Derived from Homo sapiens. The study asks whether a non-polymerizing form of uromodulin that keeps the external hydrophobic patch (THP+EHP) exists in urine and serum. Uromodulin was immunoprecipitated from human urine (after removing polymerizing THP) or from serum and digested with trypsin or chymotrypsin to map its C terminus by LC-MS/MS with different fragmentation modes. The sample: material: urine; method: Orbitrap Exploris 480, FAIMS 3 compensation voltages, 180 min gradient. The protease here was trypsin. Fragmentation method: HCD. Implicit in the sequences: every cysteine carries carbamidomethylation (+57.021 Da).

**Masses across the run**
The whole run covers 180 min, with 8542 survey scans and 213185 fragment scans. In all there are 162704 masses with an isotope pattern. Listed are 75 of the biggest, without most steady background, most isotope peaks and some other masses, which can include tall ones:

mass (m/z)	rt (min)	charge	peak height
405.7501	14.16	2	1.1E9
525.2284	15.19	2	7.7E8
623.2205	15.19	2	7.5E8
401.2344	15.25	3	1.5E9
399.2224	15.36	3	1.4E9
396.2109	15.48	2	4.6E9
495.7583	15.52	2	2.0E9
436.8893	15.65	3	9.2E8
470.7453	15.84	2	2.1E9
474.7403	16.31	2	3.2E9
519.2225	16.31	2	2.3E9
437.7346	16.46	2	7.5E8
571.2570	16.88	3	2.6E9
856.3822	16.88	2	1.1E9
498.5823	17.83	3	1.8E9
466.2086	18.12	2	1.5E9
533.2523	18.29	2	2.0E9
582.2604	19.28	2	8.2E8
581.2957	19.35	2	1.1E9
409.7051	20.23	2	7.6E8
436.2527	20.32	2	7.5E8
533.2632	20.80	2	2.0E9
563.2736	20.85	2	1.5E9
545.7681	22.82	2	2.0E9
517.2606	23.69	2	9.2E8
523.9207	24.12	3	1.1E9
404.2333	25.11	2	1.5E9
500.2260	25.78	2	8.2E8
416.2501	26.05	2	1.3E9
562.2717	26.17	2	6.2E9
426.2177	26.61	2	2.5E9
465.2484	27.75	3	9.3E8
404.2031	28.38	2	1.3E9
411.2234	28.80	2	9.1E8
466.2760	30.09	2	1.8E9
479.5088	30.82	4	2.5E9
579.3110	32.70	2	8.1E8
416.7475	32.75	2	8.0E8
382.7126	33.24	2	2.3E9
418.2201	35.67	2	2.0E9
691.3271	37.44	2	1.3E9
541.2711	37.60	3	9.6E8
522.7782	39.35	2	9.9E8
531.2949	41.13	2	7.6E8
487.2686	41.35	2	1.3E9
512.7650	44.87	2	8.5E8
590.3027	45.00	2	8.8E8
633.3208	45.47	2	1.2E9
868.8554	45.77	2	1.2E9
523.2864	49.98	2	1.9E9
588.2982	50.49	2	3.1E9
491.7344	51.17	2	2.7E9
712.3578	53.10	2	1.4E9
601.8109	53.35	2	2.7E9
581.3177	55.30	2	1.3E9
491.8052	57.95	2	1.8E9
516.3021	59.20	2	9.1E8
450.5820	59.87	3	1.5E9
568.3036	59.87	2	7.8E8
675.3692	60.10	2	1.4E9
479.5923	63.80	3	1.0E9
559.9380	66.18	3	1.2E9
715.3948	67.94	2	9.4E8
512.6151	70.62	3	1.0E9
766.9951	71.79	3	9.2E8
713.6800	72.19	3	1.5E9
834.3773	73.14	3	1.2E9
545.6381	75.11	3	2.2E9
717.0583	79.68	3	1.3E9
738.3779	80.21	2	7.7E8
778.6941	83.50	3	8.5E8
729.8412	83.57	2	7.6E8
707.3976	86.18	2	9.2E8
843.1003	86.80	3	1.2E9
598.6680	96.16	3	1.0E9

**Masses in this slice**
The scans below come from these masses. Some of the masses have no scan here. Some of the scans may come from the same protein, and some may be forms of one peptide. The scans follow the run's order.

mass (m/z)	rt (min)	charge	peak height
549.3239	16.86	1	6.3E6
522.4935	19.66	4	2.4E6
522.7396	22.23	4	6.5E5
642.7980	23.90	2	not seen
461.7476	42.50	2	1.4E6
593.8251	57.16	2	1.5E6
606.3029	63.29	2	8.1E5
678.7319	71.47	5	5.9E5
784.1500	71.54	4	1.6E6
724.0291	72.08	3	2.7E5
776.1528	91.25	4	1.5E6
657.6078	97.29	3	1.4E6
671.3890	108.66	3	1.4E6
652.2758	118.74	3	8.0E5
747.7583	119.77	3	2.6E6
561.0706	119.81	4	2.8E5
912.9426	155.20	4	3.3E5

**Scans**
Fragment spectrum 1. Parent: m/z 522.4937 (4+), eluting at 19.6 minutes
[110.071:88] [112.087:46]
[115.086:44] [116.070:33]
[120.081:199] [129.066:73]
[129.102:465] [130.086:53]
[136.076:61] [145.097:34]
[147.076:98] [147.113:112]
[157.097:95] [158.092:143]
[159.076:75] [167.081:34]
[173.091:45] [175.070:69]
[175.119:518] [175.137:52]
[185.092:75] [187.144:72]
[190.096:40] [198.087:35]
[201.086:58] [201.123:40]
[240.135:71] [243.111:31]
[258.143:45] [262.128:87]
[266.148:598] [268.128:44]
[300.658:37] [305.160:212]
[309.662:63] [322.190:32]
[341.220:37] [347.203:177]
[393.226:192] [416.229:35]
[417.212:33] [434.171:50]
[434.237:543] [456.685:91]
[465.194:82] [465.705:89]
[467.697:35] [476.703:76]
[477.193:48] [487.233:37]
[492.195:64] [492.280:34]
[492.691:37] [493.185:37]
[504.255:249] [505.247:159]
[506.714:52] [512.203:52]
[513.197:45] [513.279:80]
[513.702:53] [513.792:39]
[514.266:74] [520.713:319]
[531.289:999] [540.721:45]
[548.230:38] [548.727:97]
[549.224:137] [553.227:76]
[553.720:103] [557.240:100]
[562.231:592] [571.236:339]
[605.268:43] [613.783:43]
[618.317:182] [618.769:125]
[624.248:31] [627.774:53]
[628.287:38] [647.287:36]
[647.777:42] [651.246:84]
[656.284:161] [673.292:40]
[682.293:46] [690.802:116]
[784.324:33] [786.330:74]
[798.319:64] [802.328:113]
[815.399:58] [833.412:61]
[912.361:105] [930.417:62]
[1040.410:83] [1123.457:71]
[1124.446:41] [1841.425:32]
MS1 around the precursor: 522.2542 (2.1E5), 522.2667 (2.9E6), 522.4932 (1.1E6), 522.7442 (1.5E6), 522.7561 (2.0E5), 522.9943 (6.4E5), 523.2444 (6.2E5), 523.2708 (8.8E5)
Peptide: SSSDHHFNQTIGSASPSTAR - almost certain, 99%
Annotated peaks: 110.071: imm(H); 112.087: imm(R-NH3); 120.081: imm(F); 145.097: internal TA-CO; 147.076: a_2; 157.097: internal SP-CO; 158.092: y_1-NH3; 159.076: internal SA; 167.081: internal SP-H2O; 173.091: internal TA; 175.070: b_2; 175.119: y_1; 185.092: internal SP; 240.135: internal IGS-H2O; 243.111: internal NQ; 258.143: internal IGS; 266.148: y_5++; 300.658: y_6-H2O++; 309.662: y_6++; 347.203: y_3; 416.229: y_4-H2O; 417.212: y_9++; 434.237: y_4; 456.685: b_8++; 512.203: b_9-NH3++; 513.279: y_5-H2O; 514.266: y_5-NH3; 520.713: b_9++; 531.289: y_5; 562.231: b_10-H2O++; 571.236: b_10++; 618.317: y_6; 618.769: b_11-H2O++; 627.774: b_11++; 647.287: b_12-H2O++; 647.777: b_12-NH3++; 651.246: b_6; 656.284: b_12++; 690.802: b_13-H2O++; 798.319: b_7; 815.399: y_9-H2O; 833.412: y_9; 912.361: b_8; 1040.410: b_9; 1123.457: b_10-H2O; 1124.446: b_10-NH3

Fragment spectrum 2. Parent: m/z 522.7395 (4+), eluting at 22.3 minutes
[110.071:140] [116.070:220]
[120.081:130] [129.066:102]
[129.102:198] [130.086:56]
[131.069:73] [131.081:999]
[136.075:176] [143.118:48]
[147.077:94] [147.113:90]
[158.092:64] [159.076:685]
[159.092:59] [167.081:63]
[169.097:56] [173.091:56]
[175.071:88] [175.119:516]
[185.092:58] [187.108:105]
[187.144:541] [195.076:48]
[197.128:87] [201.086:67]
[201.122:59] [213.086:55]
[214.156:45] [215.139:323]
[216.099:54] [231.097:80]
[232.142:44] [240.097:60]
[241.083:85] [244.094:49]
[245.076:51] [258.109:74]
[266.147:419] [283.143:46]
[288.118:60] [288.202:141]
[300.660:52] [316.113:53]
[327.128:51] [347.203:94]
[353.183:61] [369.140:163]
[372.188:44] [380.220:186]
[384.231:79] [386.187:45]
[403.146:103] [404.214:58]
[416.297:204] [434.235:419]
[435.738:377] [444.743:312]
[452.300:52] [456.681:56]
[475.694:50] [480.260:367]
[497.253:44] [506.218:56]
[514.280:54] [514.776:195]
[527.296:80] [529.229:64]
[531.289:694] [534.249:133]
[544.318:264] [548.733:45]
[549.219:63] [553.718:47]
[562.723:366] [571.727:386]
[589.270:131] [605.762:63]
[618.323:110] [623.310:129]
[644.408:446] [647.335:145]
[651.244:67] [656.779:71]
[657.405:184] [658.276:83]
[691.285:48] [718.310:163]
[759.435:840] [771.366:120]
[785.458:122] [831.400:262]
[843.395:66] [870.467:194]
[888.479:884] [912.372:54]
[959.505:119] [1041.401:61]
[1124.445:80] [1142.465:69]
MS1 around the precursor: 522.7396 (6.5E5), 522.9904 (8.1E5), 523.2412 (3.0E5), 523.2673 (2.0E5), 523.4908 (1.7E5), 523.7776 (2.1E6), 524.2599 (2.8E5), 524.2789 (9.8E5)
Compared with scan 1, the neutral mass is about 0.98 Da heavier. Recurring here: scan 1's b_6, b_8++, y_1, y_3, y_4, y_5, y_5++ and y_6. Moved by the same mass, divided by the ion's charge: scan 1's b_9 to 1041.401, b_10++ to 571.727, b_12++ to 656.779.
Peptide: SSSDHHFNQ(deam)TIGSASPSTAR - more likely than not, 65% / SSSDHHFN(deam)QTIGSASPSTAR - less likely, 30%
Positional isomers that this scan does not fully resolve.
Annotated peaks, assuming the first: 110.071: imm(H); 120.081: imm(F); 147.077: a_2; 158.092: y_1-NH3; 175.071: b_2; 175.119: y_1; 216.099: internal GSA; 244.094: b_3-H2O; 266.147: y_5++; 300.660: y_6-H2O++; 347.203: y_3; 434.235: y_4; 456.681: b_8++; 531.289: y_5; 562.723: b_10-H2O++; 571.727: b_10++; 618.323: y_6; 651.244: b_6; 656.779: b_12++; 691.285: b_13-H2O++; 1041.401: b_9; 1124.445: b_10-H2O

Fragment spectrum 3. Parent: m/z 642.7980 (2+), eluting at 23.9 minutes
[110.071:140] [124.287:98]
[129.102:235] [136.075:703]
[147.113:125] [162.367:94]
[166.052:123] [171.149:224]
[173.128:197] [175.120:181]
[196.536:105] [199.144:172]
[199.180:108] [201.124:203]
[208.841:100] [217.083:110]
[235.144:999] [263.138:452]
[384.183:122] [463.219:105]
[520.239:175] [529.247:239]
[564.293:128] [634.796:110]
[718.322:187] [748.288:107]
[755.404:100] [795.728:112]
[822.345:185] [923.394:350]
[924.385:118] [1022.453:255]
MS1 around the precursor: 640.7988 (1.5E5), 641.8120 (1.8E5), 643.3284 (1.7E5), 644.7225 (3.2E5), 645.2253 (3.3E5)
Peptide: YVVTGNMGSNDK - almost certain, 99%
Annotated peaks: 129.102: y_1-H2O; 136.075: imm(Y); 147.113: y_1; 171.149: internal VV-CO; 173.128: internal VT-CO; 199.144: internal VV; 201.124: internal VT; 235.144: a_2; 263.138: b_2; 463.219: y_4; 520.239: y_5; 748.288: y_7-NH3; 822.345: y_8; 923.394: y_9; 1022.453: y_10

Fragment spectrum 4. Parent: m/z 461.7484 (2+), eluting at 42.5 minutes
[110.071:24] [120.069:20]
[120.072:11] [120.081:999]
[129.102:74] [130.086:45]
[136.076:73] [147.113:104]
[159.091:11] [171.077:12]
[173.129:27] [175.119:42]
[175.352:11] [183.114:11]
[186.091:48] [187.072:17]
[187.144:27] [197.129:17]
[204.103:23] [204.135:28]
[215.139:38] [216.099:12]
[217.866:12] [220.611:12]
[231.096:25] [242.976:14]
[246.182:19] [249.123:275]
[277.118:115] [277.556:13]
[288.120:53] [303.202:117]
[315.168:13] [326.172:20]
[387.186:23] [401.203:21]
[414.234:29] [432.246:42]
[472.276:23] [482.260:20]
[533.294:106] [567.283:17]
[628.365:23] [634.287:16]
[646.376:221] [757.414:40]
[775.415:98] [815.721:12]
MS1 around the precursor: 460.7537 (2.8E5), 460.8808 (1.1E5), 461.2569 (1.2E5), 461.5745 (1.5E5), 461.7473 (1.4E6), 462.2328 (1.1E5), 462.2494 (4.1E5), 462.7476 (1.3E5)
Peptide: FELTEGVK - almost certain, 99%
Annotated peaks: 120.081: imm(F); 129.102: y_1-H2O; 130.086: y_1-NH3; 147.113: y_1; 187.072: internal EG; 187.144: internal LT-CO; 197.129: internal LT-H2O; 215.139: internal LT; 231.096: internal TE; 246.182: y_2; 249.123: a_2; 277.118: b_2; 288.120: internal TEG; 303.202: y_3; 387.186: internal TEGV; 401.203: internal LTEG; 414.234: y_4-H2O; 432.246: y_4; 533.294: y_5; 628.365: y_6-H2O; 646.376: y_6; 757.414: y_7-H2O; 775.415: y_7

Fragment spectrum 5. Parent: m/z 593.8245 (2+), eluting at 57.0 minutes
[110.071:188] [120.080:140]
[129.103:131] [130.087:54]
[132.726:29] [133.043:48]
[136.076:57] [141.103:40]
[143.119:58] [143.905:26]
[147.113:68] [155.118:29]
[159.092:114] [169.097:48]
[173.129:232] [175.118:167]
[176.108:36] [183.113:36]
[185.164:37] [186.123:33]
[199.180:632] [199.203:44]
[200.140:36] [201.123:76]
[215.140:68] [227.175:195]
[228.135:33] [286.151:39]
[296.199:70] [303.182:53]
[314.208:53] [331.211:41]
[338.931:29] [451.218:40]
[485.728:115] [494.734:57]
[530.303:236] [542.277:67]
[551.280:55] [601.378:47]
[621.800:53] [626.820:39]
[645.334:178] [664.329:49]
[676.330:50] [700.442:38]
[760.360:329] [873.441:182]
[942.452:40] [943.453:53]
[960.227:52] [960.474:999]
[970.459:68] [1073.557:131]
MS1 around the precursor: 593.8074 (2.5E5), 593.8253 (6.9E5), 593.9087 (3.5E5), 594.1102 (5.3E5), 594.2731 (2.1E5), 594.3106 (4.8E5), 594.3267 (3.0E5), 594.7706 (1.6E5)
Peptide: ILSIDDNLQR - almost certain, 99%
Annotated peaks: 173.129: internal LS-CO; 175.118: y_1; 183.113: internal LS-H2O; 199.180: a_2; 200.140: internal NL-CO; 201.123: internal LS; 227.175: b_2; 228.135: internal NL; 286.151: y_2-NH3; 296.199: b_3-H2O; 303.182: y_2; 314.208: b_3; 530.303: y_4; 645.334: y_5; 760.360: y_6; 873.441: y_7; 943.453: y_8-NH3; 960.474: y_8; 1073.557: y_9

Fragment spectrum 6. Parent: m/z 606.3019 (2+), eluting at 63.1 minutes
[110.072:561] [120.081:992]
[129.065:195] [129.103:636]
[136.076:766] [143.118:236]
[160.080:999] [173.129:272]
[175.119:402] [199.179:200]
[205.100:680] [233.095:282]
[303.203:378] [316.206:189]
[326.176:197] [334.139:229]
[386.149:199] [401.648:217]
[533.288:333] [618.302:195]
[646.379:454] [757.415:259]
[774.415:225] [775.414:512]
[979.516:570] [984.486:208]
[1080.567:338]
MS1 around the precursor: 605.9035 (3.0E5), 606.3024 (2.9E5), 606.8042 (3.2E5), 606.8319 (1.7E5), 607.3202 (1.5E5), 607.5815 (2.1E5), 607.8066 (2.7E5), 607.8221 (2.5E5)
Against scan 4, this peptide measures about 289.11 Da heavier. The peaks in common include that scan's y_3, y_5, y_6 and y_7.
Peptide: MTGFELTEGVK - almost certain, 99%
Annotated peaks: 120.081: imm(F); 129.103: y_1-H2O; 205.100: a_2; 233.095: b_2; 303.203: y_3; 334.139: internal GFE; 533.288: y_5; 646.379: y_6; 757.415: y_7-H2O; 775.414: y_7; 979.516: y_9; 1080.567: y_10

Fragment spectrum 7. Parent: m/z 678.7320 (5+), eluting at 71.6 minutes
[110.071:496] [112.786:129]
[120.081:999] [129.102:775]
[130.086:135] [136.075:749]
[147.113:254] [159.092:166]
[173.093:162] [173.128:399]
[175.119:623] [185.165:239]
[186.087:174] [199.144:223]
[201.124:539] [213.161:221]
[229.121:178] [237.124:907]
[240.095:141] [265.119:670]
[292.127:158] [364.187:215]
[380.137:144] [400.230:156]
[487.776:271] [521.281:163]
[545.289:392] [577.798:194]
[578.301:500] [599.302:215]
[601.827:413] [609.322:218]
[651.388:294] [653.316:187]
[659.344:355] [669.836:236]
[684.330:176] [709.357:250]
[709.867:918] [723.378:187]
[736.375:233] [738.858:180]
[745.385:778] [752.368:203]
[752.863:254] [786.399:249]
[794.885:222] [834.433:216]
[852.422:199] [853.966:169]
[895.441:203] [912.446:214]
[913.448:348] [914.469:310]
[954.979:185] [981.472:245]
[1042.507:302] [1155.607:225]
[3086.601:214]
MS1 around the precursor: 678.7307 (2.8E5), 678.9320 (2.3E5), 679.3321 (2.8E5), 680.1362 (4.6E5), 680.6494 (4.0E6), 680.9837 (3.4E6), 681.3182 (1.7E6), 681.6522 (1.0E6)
Peptide: TYVVTGNM(ox)GSNDKVGDFVATDLDTGRPSTTVR - highly likely, 90%
Annotated peaks: 120.081: imm(F); 136.075: imm(Y); 173.093: internal AT; 173.128: internal VT-CO; 175.119: y_1; 199.144: internal VV; 201.124: internal VT; 229.121: internal DL; 237.124: a_2; 265.119: b_2; 364.187: b_3; 400.230: y_7-NH3++; 487.776: y_9++; 545.289: y_10++; 601.827: y_11++; 659.344: y_12++; 709.867: y_13++; 736.375: y_14-H2O++; 745.385: y_14++; 786.399: y_15-NH3++; 1042.507: y_30+++

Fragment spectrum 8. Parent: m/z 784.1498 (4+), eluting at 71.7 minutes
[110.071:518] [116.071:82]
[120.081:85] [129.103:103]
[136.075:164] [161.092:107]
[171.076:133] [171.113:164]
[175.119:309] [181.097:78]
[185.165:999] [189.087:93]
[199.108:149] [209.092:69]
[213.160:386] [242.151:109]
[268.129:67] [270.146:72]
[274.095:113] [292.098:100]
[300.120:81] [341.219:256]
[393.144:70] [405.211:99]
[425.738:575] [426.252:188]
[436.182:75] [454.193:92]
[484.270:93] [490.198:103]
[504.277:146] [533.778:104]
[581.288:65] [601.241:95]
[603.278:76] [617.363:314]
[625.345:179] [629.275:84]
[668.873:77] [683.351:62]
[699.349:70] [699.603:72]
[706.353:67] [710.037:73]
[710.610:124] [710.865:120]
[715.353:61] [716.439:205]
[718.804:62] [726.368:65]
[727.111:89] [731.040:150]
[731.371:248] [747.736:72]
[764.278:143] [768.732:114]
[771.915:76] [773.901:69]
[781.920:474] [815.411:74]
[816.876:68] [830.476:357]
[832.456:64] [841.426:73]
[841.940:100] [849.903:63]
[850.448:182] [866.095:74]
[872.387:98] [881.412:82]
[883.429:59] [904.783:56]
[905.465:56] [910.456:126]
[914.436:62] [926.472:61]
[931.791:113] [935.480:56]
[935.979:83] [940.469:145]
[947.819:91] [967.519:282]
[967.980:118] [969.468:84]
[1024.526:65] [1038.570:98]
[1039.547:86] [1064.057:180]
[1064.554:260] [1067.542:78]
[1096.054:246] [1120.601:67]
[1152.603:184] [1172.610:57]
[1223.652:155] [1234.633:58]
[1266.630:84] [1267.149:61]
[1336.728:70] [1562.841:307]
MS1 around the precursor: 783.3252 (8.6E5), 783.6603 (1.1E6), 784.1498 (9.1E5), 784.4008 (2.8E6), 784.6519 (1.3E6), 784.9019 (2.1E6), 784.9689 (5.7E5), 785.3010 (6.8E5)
Peptide: VIQPTSGM(ox)IGSLSM(ox)HPELANAHNVIVTER - almost certain, 99%
Annotated peaks: 110.071: imm(H); 161.092: internal TS-CO; 171.076: internal TS-H2O; 171.113: internal IG; 175.119: y_1; 181.097: internal PT-H2O; 185.165: a_2; 189.087: internal TS; 199.108: internal PT; 213.160: b_2; 242.151: internal IQ; 292.098: internal SGM(ox); 341.219: b_3; 393.144: internal TSGM(ox); 405.211: y_3; 484.270: y_8++; 490.198: internal PTSGM(ox); 504.277: y_4; 603.278: internal PTSGM(ox)I; 617.363: y_5; 668.873: y_12++; 716.439: y_6; 731.040: y_20+++; 731.371: y_20+++ iso1; 768.732: y_21+++; 781.920: y_14++; 830.476: y_7; 841.940: y_15-NH3++; 850.448: y_15++; 910.456: b_26+++; 926.472: b_9-NH3; 931.791: y_26+++; 1038.570: y_9; 1064.057: y_20-CH4SO++; 1064.554: y_20-CH4SO++ iso1; 1067.542: y_19++; 1096.054: y_20++; 1152.603: y_10; 1223.652: y_11; 1336.728: y_12; 1562.841: y_14

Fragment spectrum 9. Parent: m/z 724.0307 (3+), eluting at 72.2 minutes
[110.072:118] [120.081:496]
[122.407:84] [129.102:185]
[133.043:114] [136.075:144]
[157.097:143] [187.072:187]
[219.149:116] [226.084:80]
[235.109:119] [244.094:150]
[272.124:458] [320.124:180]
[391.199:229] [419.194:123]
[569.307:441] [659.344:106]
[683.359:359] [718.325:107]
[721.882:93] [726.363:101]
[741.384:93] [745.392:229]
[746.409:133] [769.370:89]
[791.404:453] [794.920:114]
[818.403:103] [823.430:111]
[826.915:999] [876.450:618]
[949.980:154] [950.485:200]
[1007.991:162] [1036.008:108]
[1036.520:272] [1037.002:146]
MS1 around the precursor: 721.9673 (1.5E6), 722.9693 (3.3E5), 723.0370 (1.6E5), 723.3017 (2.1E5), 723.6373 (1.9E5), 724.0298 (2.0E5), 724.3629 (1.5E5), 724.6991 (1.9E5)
Peptide: VGDFVATDLDTGRPSTTVRY - highly likely, 90%
Annotated peaks: 120.081: imm(F); 129.102: a_2; 136.075: imm(Y); 157.097: b_2; 272.124: b_3; 320.124: internal GDF; 391.199: a_4; 419.194: b_4; 569.307: y_10++; 683.359: y_12++; 791.404: y_14++; 818.403: y_15-NH3++; 823.430: y_7; 826.915: y_15++; 876.450: y_16++; 949.980: y_17++; 950.485: y_17++ iso1; 1036.008: y_19++

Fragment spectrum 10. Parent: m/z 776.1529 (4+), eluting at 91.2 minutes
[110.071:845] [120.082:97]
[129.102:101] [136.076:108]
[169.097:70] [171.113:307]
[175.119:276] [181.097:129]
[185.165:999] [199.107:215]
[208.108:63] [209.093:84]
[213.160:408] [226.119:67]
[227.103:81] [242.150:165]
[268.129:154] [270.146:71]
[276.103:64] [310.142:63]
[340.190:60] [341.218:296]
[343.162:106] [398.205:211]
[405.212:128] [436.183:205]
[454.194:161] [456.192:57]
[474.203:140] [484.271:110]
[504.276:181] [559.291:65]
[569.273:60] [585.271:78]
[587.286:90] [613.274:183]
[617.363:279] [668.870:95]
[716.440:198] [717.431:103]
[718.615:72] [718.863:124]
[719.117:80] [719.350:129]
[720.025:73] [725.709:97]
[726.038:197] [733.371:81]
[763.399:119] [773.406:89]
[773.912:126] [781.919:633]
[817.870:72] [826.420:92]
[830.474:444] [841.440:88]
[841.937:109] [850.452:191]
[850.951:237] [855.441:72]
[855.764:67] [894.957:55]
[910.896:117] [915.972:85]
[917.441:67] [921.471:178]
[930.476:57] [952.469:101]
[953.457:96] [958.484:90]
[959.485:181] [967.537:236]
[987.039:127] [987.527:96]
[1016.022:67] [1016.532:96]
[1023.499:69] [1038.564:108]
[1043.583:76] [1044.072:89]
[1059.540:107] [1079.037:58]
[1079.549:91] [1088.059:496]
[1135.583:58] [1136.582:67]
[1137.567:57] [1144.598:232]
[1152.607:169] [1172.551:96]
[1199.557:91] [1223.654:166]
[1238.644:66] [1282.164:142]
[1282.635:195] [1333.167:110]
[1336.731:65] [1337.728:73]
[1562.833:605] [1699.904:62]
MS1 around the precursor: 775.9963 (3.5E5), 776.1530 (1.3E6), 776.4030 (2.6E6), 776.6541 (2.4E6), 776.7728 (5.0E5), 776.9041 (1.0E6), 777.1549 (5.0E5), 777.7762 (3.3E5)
Compared with scan 8, this peptide measures about 31.99 Da lighter. Recurring here: that scan's y_9, y_10, y_11, y_12, y_12++, y_14, y_14++ and y_15++.
Peptide: VIQPTSGMIGSLSMHPELANAHNVIVTER - almost certain, 99%
Annotated peaks: 110.071: imm(H); 171.113: internal IG; 175.119: y_1; 181.097: internal PT-H2O; 185.165: a_2; 199.107: internal PT; 209.093: internal PE-H2O; 213.160: b_2; 226.119: internal QP; 227.103: internal PE; 242.150: internal IQ; 276.103: internal SGM; 340.190: internal PEL; 341.218: b_3; 343.162: internal PTSG; 405.212: y_3; 474.203: internal PTSGM; 484.271: y_8++; 504.276: y_4; 587.286: internal PTSGMI; 617.363: y_5; 668.870: y_12++; 716.440: y_6; 725.709: y_20+++; 726.038: y_20+++ iso1; 763.399: y_21+++; 773.406: y_14-NH3++; 773.912: y_14-NH3++ iso1; 781.919: y_14++; 830.474: y_7; 841.440: y_15-H2O++; 841.937: y_15-NH3++; 850.452: y_15++; 850.951: y_15++ iso1; 915.972: y_16++; 959.485: y_17++; 967.537: y_8; 1016.022: y_18++; 1016.532: y_18++ iso1; 1023.499: b_20-H2O++; 1038.564: y_9; 1059.540: y_19++; 1079.037: y_20-H2O++; 1079.549: y_20-NH3++; 1088.059: y_20++; 1135.583: y_10-NH3; 1136.582: b_22++; 1144.598: y_21++; 1152.607: y_10; 1223.654: y_11; 1238.644: y_23++; 1282.164: y_24++; 1336.731: y_12; 1337.728: y_12 iso1; 1562.833: y_14; 1699.904: y_15

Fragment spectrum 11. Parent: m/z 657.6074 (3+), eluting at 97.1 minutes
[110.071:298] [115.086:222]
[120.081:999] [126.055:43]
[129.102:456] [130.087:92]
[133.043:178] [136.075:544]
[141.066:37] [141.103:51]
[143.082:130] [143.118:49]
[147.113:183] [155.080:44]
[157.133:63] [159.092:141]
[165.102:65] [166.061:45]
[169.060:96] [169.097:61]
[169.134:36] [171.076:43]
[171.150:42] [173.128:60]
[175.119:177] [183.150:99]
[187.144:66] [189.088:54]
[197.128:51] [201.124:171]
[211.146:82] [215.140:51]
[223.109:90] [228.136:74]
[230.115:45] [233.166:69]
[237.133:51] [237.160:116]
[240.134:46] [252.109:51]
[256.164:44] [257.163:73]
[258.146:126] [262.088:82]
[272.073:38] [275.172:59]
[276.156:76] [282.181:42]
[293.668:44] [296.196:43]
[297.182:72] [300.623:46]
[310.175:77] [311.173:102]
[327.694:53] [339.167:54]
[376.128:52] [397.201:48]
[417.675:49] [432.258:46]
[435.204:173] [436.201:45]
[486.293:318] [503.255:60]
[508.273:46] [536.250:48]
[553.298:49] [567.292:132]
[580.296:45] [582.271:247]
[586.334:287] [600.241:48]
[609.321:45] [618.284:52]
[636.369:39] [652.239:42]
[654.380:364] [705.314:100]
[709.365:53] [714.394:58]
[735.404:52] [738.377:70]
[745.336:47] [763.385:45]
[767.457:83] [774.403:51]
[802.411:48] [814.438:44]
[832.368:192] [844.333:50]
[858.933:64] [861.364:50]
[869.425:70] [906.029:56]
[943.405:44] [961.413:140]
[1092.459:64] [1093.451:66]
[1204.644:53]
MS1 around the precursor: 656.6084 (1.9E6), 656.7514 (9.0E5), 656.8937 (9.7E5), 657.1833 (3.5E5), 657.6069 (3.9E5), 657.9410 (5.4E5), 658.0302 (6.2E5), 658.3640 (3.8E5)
Peptide: EGGLNM(ox)NFMESYFCQK - almost certain, 98%
Annotated peaks: 120.081: imm(F); 129.102: y_1-H2O; 130.087: y_1-NH3; 133.043: imm(C(cam)); 136.075: imm(Y); 147.113: y_1; 169.060: b_2-H2O; 228.136: internal GGL; 257.163: y_2-H2O; 258.146: y_2-NH3; 275.172: y_2; 339.167: b_4-H2O; 376.128: internal NM(ox)N; 435.204: y_3; 582.271: y_4; 600.241: b_6-H2O; 745.336: y_5; 832.368: y_6; 861.364: b_8-H2O; 943.405: y_7-H2O; 961.413: y_7; 1092.459: y_8

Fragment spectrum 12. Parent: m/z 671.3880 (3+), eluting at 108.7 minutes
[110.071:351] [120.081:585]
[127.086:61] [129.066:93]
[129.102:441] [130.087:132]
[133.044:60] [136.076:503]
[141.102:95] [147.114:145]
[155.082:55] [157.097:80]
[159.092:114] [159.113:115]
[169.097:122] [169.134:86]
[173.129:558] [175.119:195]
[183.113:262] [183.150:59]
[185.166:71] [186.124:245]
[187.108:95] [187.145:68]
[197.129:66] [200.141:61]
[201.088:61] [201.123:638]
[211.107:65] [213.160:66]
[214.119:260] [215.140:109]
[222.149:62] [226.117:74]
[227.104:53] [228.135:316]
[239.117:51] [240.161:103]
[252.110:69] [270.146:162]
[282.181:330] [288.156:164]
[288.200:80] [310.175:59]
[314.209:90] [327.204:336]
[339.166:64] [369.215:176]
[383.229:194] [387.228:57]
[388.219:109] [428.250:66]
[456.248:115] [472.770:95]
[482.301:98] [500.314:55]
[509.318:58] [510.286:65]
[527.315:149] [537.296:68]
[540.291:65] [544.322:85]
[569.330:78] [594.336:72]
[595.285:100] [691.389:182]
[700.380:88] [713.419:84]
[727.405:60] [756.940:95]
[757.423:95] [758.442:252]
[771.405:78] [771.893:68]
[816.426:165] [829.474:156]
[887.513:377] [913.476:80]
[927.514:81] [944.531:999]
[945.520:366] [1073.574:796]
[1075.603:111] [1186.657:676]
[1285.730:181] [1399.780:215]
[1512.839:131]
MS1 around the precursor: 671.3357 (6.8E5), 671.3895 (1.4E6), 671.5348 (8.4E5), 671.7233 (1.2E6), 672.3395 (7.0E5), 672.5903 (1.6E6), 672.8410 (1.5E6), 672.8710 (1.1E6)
Peptide: ISVTVLNVIEGPVFRPGSK - almost certain, 99%
Annotated peaks: 120.081: imm(F); 127.086: internal GP-CO; 129.102: y_1-H2O; 130.087: y_1-NH3; 147.114: y_1; 155.082: internal GP; 159.113: internal SV-CO; 169.097: internal SV-H2O; 169.134: internal PV-CO; 173.129: a_2; 183.113: b_2-H2O; 185.166: internal VL-CO; 186.124: internal NV-CO; 187.108: internal SV; 197.129: internal PV; 200.141: internal LN-CO; 201.123: b_2; 213.160: internal VL; 214.119: internal NV; 228.135: internal LN; 270.146: internal SVT-H2O; 282.181: b_3-H2O; 288.156: internal SVT; 314.209: internal TVL; 327.204: internal VLN; 383.229: b_4-H2O; 388.219: y_4; 428.250: internal TVLN; 456.248: internal NVIE; 472.770: y_9++; 482.301: b_5-H2O; 500.314: b_5; 537.296: y_10++; 544.322: y_5; 691.389: y_6; 700.380: y_13++; 756.940: y_14++; 887.513: y_8; 927.514: y_9-NH3; 944.531: y_9; 1073.574: y_10; 1186.657: y_11; 1285.730: y_12; 1399.780: y_13; 1512.839: y_14

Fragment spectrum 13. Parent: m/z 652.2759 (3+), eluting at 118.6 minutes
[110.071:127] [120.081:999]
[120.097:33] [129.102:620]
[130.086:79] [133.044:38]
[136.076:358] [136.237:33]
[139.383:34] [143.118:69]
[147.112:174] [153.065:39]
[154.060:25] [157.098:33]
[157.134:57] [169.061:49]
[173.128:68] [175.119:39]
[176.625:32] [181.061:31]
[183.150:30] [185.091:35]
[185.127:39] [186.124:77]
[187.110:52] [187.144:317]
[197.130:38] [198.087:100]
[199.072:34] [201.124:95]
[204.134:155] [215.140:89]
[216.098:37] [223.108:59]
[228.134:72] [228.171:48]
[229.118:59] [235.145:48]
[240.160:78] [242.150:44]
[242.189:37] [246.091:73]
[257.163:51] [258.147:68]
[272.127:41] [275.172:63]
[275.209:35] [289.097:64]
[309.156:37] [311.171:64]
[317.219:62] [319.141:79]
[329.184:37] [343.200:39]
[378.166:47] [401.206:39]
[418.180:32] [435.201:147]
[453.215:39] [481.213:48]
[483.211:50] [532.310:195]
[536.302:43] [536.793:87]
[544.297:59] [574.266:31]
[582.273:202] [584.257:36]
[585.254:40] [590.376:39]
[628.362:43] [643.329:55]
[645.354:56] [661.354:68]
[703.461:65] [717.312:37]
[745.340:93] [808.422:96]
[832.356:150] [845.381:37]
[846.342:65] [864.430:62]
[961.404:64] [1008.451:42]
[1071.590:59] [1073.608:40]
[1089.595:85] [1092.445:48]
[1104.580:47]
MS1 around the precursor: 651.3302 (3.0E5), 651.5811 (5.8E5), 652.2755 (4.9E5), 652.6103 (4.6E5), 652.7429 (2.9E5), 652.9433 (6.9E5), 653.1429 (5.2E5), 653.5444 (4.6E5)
Compared with scan 11, the neutral mass is about 15.99 Da lighter. Shared peaks include that scan's y_1, y_2, y_3, y_4, y_5, y_6, y_7 and y_8.
Peptide: EGGLNMNFMESYFCQK - almost certain, 99%
Annotated peaks: 120.081: imm(F); 129.102: y_1-H2O; 130.086: y_1-NH3; 133.044: imm(C(cam)); 136.076: imm(Y); 147.112: y_1; 169.061: b_2-H2O; 216.098: a_3; 228.134: internal GGL; 258.147: y_2-NH3; 275.172: y_2; 418.180: y_3-NH3; 435.201: y_3; 453.215: b_5-H2O; 481.213: y_7++; 582.273: y_4; 584.257: b_6-H2O; 745.340: y_5; 832.356: y_6; 846.342: b_8-NH3; 961.404: y_7; 1092.445: y_8

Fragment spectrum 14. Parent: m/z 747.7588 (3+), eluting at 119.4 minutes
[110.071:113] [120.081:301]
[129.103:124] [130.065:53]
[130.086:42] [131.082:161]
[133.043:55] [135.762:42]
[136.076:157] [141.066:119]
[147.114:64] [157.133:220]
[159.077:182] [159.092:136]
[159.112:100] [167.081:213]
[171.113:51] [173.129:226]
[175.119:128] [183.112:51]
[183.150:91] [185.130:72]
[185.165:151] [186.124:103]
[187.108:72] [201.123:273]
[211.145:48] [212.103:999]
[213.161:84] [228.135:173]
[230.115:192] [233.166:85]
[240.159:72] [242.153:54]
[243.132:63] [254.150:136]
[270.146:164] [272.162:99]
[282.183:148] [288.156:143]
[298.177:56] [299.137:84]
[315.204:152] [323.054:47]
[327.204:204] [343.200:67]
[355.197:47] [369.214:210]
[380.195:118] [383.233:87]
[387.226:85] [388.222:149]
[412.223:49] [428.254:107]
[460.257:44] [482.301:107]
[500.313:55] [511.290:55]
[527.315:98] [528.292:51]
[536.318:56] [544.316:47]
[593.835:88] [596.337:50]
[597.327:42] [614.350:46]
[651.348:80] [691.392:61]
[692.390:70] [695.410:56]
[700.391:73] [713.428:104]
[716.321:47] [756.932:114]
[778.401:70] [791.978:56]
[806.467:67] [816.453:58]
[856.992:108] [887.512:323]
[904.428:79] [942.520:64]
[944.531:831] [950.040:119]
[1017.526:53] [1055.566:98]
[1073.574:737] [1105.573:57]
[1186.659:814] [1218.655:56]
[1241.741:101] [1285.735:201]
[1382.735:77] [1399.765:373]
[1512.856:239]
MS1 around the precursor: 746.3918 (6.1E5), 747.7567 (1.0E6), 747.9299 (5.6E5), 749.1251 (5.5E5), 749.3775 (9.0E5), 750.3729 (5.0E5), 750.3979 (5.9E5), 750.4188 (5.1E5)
Against scan 12, the neutral mass is about 229.11 Da heavier. The peaks in common include scan 12's y_9, y_10, y_11, y_12, y_13, y_13++, y_14 and y_14++.
Peptide: ASAISVTVLNVIEGPVFRPGSK - almost certain, 99%
Annotated peaks: 120.081: imm(F); 129.103: y_1-H2O; 130.086: y_1-NH3; 131.082: a_2; 141.066: b_2-H2O; 147.114: y_1; 157.133: internal AI-CO; 159.077: b_2; 159.112: internal SV-CO; 173.129: internal IS-CO; 183.112: internal IS-H2O; 185.130: internal AI; 185.165: internal VL-CO; 187.108: internal SV; 201.123: internal IS; 212.103: b_3-H2O; 213.161: internal VL; 228.135: internal LN; 230.115: b_3; 254.150: internal GPV; 270.146: internal SVT-H2O; 272.162: internal SAI; 288.156: internal SVT; 315.204: a_4; 327.204: internal VLN; 343.200: b_4; 387.226: y_7-NH3++; 388.222: y_4; 412.223: b_5-H2O; 428.254: internal TVLN; 511.290: b_6-H2O; 528.292: y_10-H2O++; 544.316: y_5; 593.835: y_11++; 691.392: y_6; 700.391: y_13++; 756.932: y_14++; 806.467: y_15++; 856.992: y_16++; 887.512: y_8; 944.531: y_9; 950.040: y_18++; 1055.566: y_10-H2O; 1073.574: y_10; 1186.659: y_11; 1285.735: y_12; 1382.735: y_13-NH3; 1399.765: y_13; 1512.856: y_14

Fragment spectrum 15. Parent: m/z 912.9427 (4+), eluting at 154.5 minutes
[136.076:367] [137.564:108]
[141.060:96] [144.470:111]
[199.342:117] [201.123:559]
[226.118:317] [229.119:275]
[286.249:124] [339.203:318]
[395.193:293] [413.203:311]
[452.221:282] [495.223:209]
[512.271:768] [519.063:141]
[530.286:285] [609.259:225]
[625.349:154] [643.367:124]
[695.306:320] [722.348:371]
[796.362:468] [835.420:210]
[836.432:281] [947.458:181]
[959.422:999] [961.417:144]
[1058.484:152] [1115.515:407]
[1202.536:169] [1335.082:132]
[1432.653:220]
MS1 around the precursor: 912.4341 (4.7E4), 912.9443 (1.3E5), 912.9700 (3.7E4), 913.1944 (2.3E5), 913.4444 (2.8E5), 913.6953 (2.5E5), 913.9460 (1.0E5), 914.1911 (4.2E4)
Peptide: DITTVIPQIPPDNANIIECIDNSGVYTNEYGGR - highly likely, 90%
Annotated peaks: 136.076: imm(Y); 201.123: a_2; 226.118: internal PQ; 229.119: b_2; 339.203: internal IPQ; 413.203: b_4-H2O; 452.221: y_4; 495.223: internal PPDNA; 512.271: b_5-H2O; 530.286: b_5; 609.259: internal PPDNAN; 625.349: b_6-H2O; 643.367: b_6; 695.306: y_6; 796.362: y_7; 959.422: y_8; 1058.484: y_9; 1115.515: y_10; 1202.536: y_11

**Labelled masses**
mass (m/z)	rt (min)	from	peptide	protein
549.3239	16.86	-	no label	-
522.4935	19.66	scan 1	SSSDHHFNQTIGSASPSTAR	DSG1, a contaminant
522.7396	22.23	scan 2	SSSDHHFNQ(deam)TIGSASPSTAR (site uncertain)	DSG1, a contaminant
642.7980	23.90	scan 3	YVVTGNMGSNDK	DSG1, a contaminant
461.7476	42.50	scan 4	FELTEGVK	DSG1, a contaminant
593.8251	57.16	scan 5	ILSIDDNLQR	DSG1, a contaminant
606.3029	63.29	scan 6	MTGFELTEGVK	DSG1, a contaminant
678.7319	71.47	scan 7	TYVVTGNM(ox)GSNDKVGDFVATDLDTGRPSTTVR	DSG1, a contaminant
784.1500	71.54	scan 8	VIQPTSGM(ox)IGSLSM(ox)HPELANAHNVIVTER	DSG1, a contaminant
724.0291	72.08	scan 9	VGDFVATDLDTGRPSTTVRY	DSG1, a contaminant
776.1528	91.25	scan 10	VIQPTSGMIGSLSMHPELANAHNVIVTER	DSG1, a contaminant
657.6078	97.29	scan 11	EGGLNM(ox)NFMESYFCQK	DSG1, a contaminant
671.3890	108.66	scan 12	ISVTVLNVIEGPVFRPGSK	DSG1, a contaminant
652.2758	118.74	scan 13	EGGLNMNFMESYFCQK	DSG1, a contaminant
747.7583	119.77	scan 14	ASAISVTVLNVIEGPVFRPGSK	DSG1, a contaminant
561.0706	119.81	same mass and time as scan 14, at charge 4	ASAISVTVLNVIEGPVFRPGSK	DSG1, a contaminant
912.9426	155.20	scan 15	DITTVIPQIPPDNANIIECIDNSGVYTNEYGGR	DSG1, a contaminant

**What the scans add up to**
- Scans 1, 2, 3, 4, 5, 6, 7, 8, 9, 10, 11, 12, 13, 14 and 15: 12 peptides of Desmoglein-1 (DSG1, Q02413), a common contaminant. These scans cover residues 369-423, 464-473, 608-640, 651-661, 686-701, 926-954 and 1017-1036 of its 1049 residues.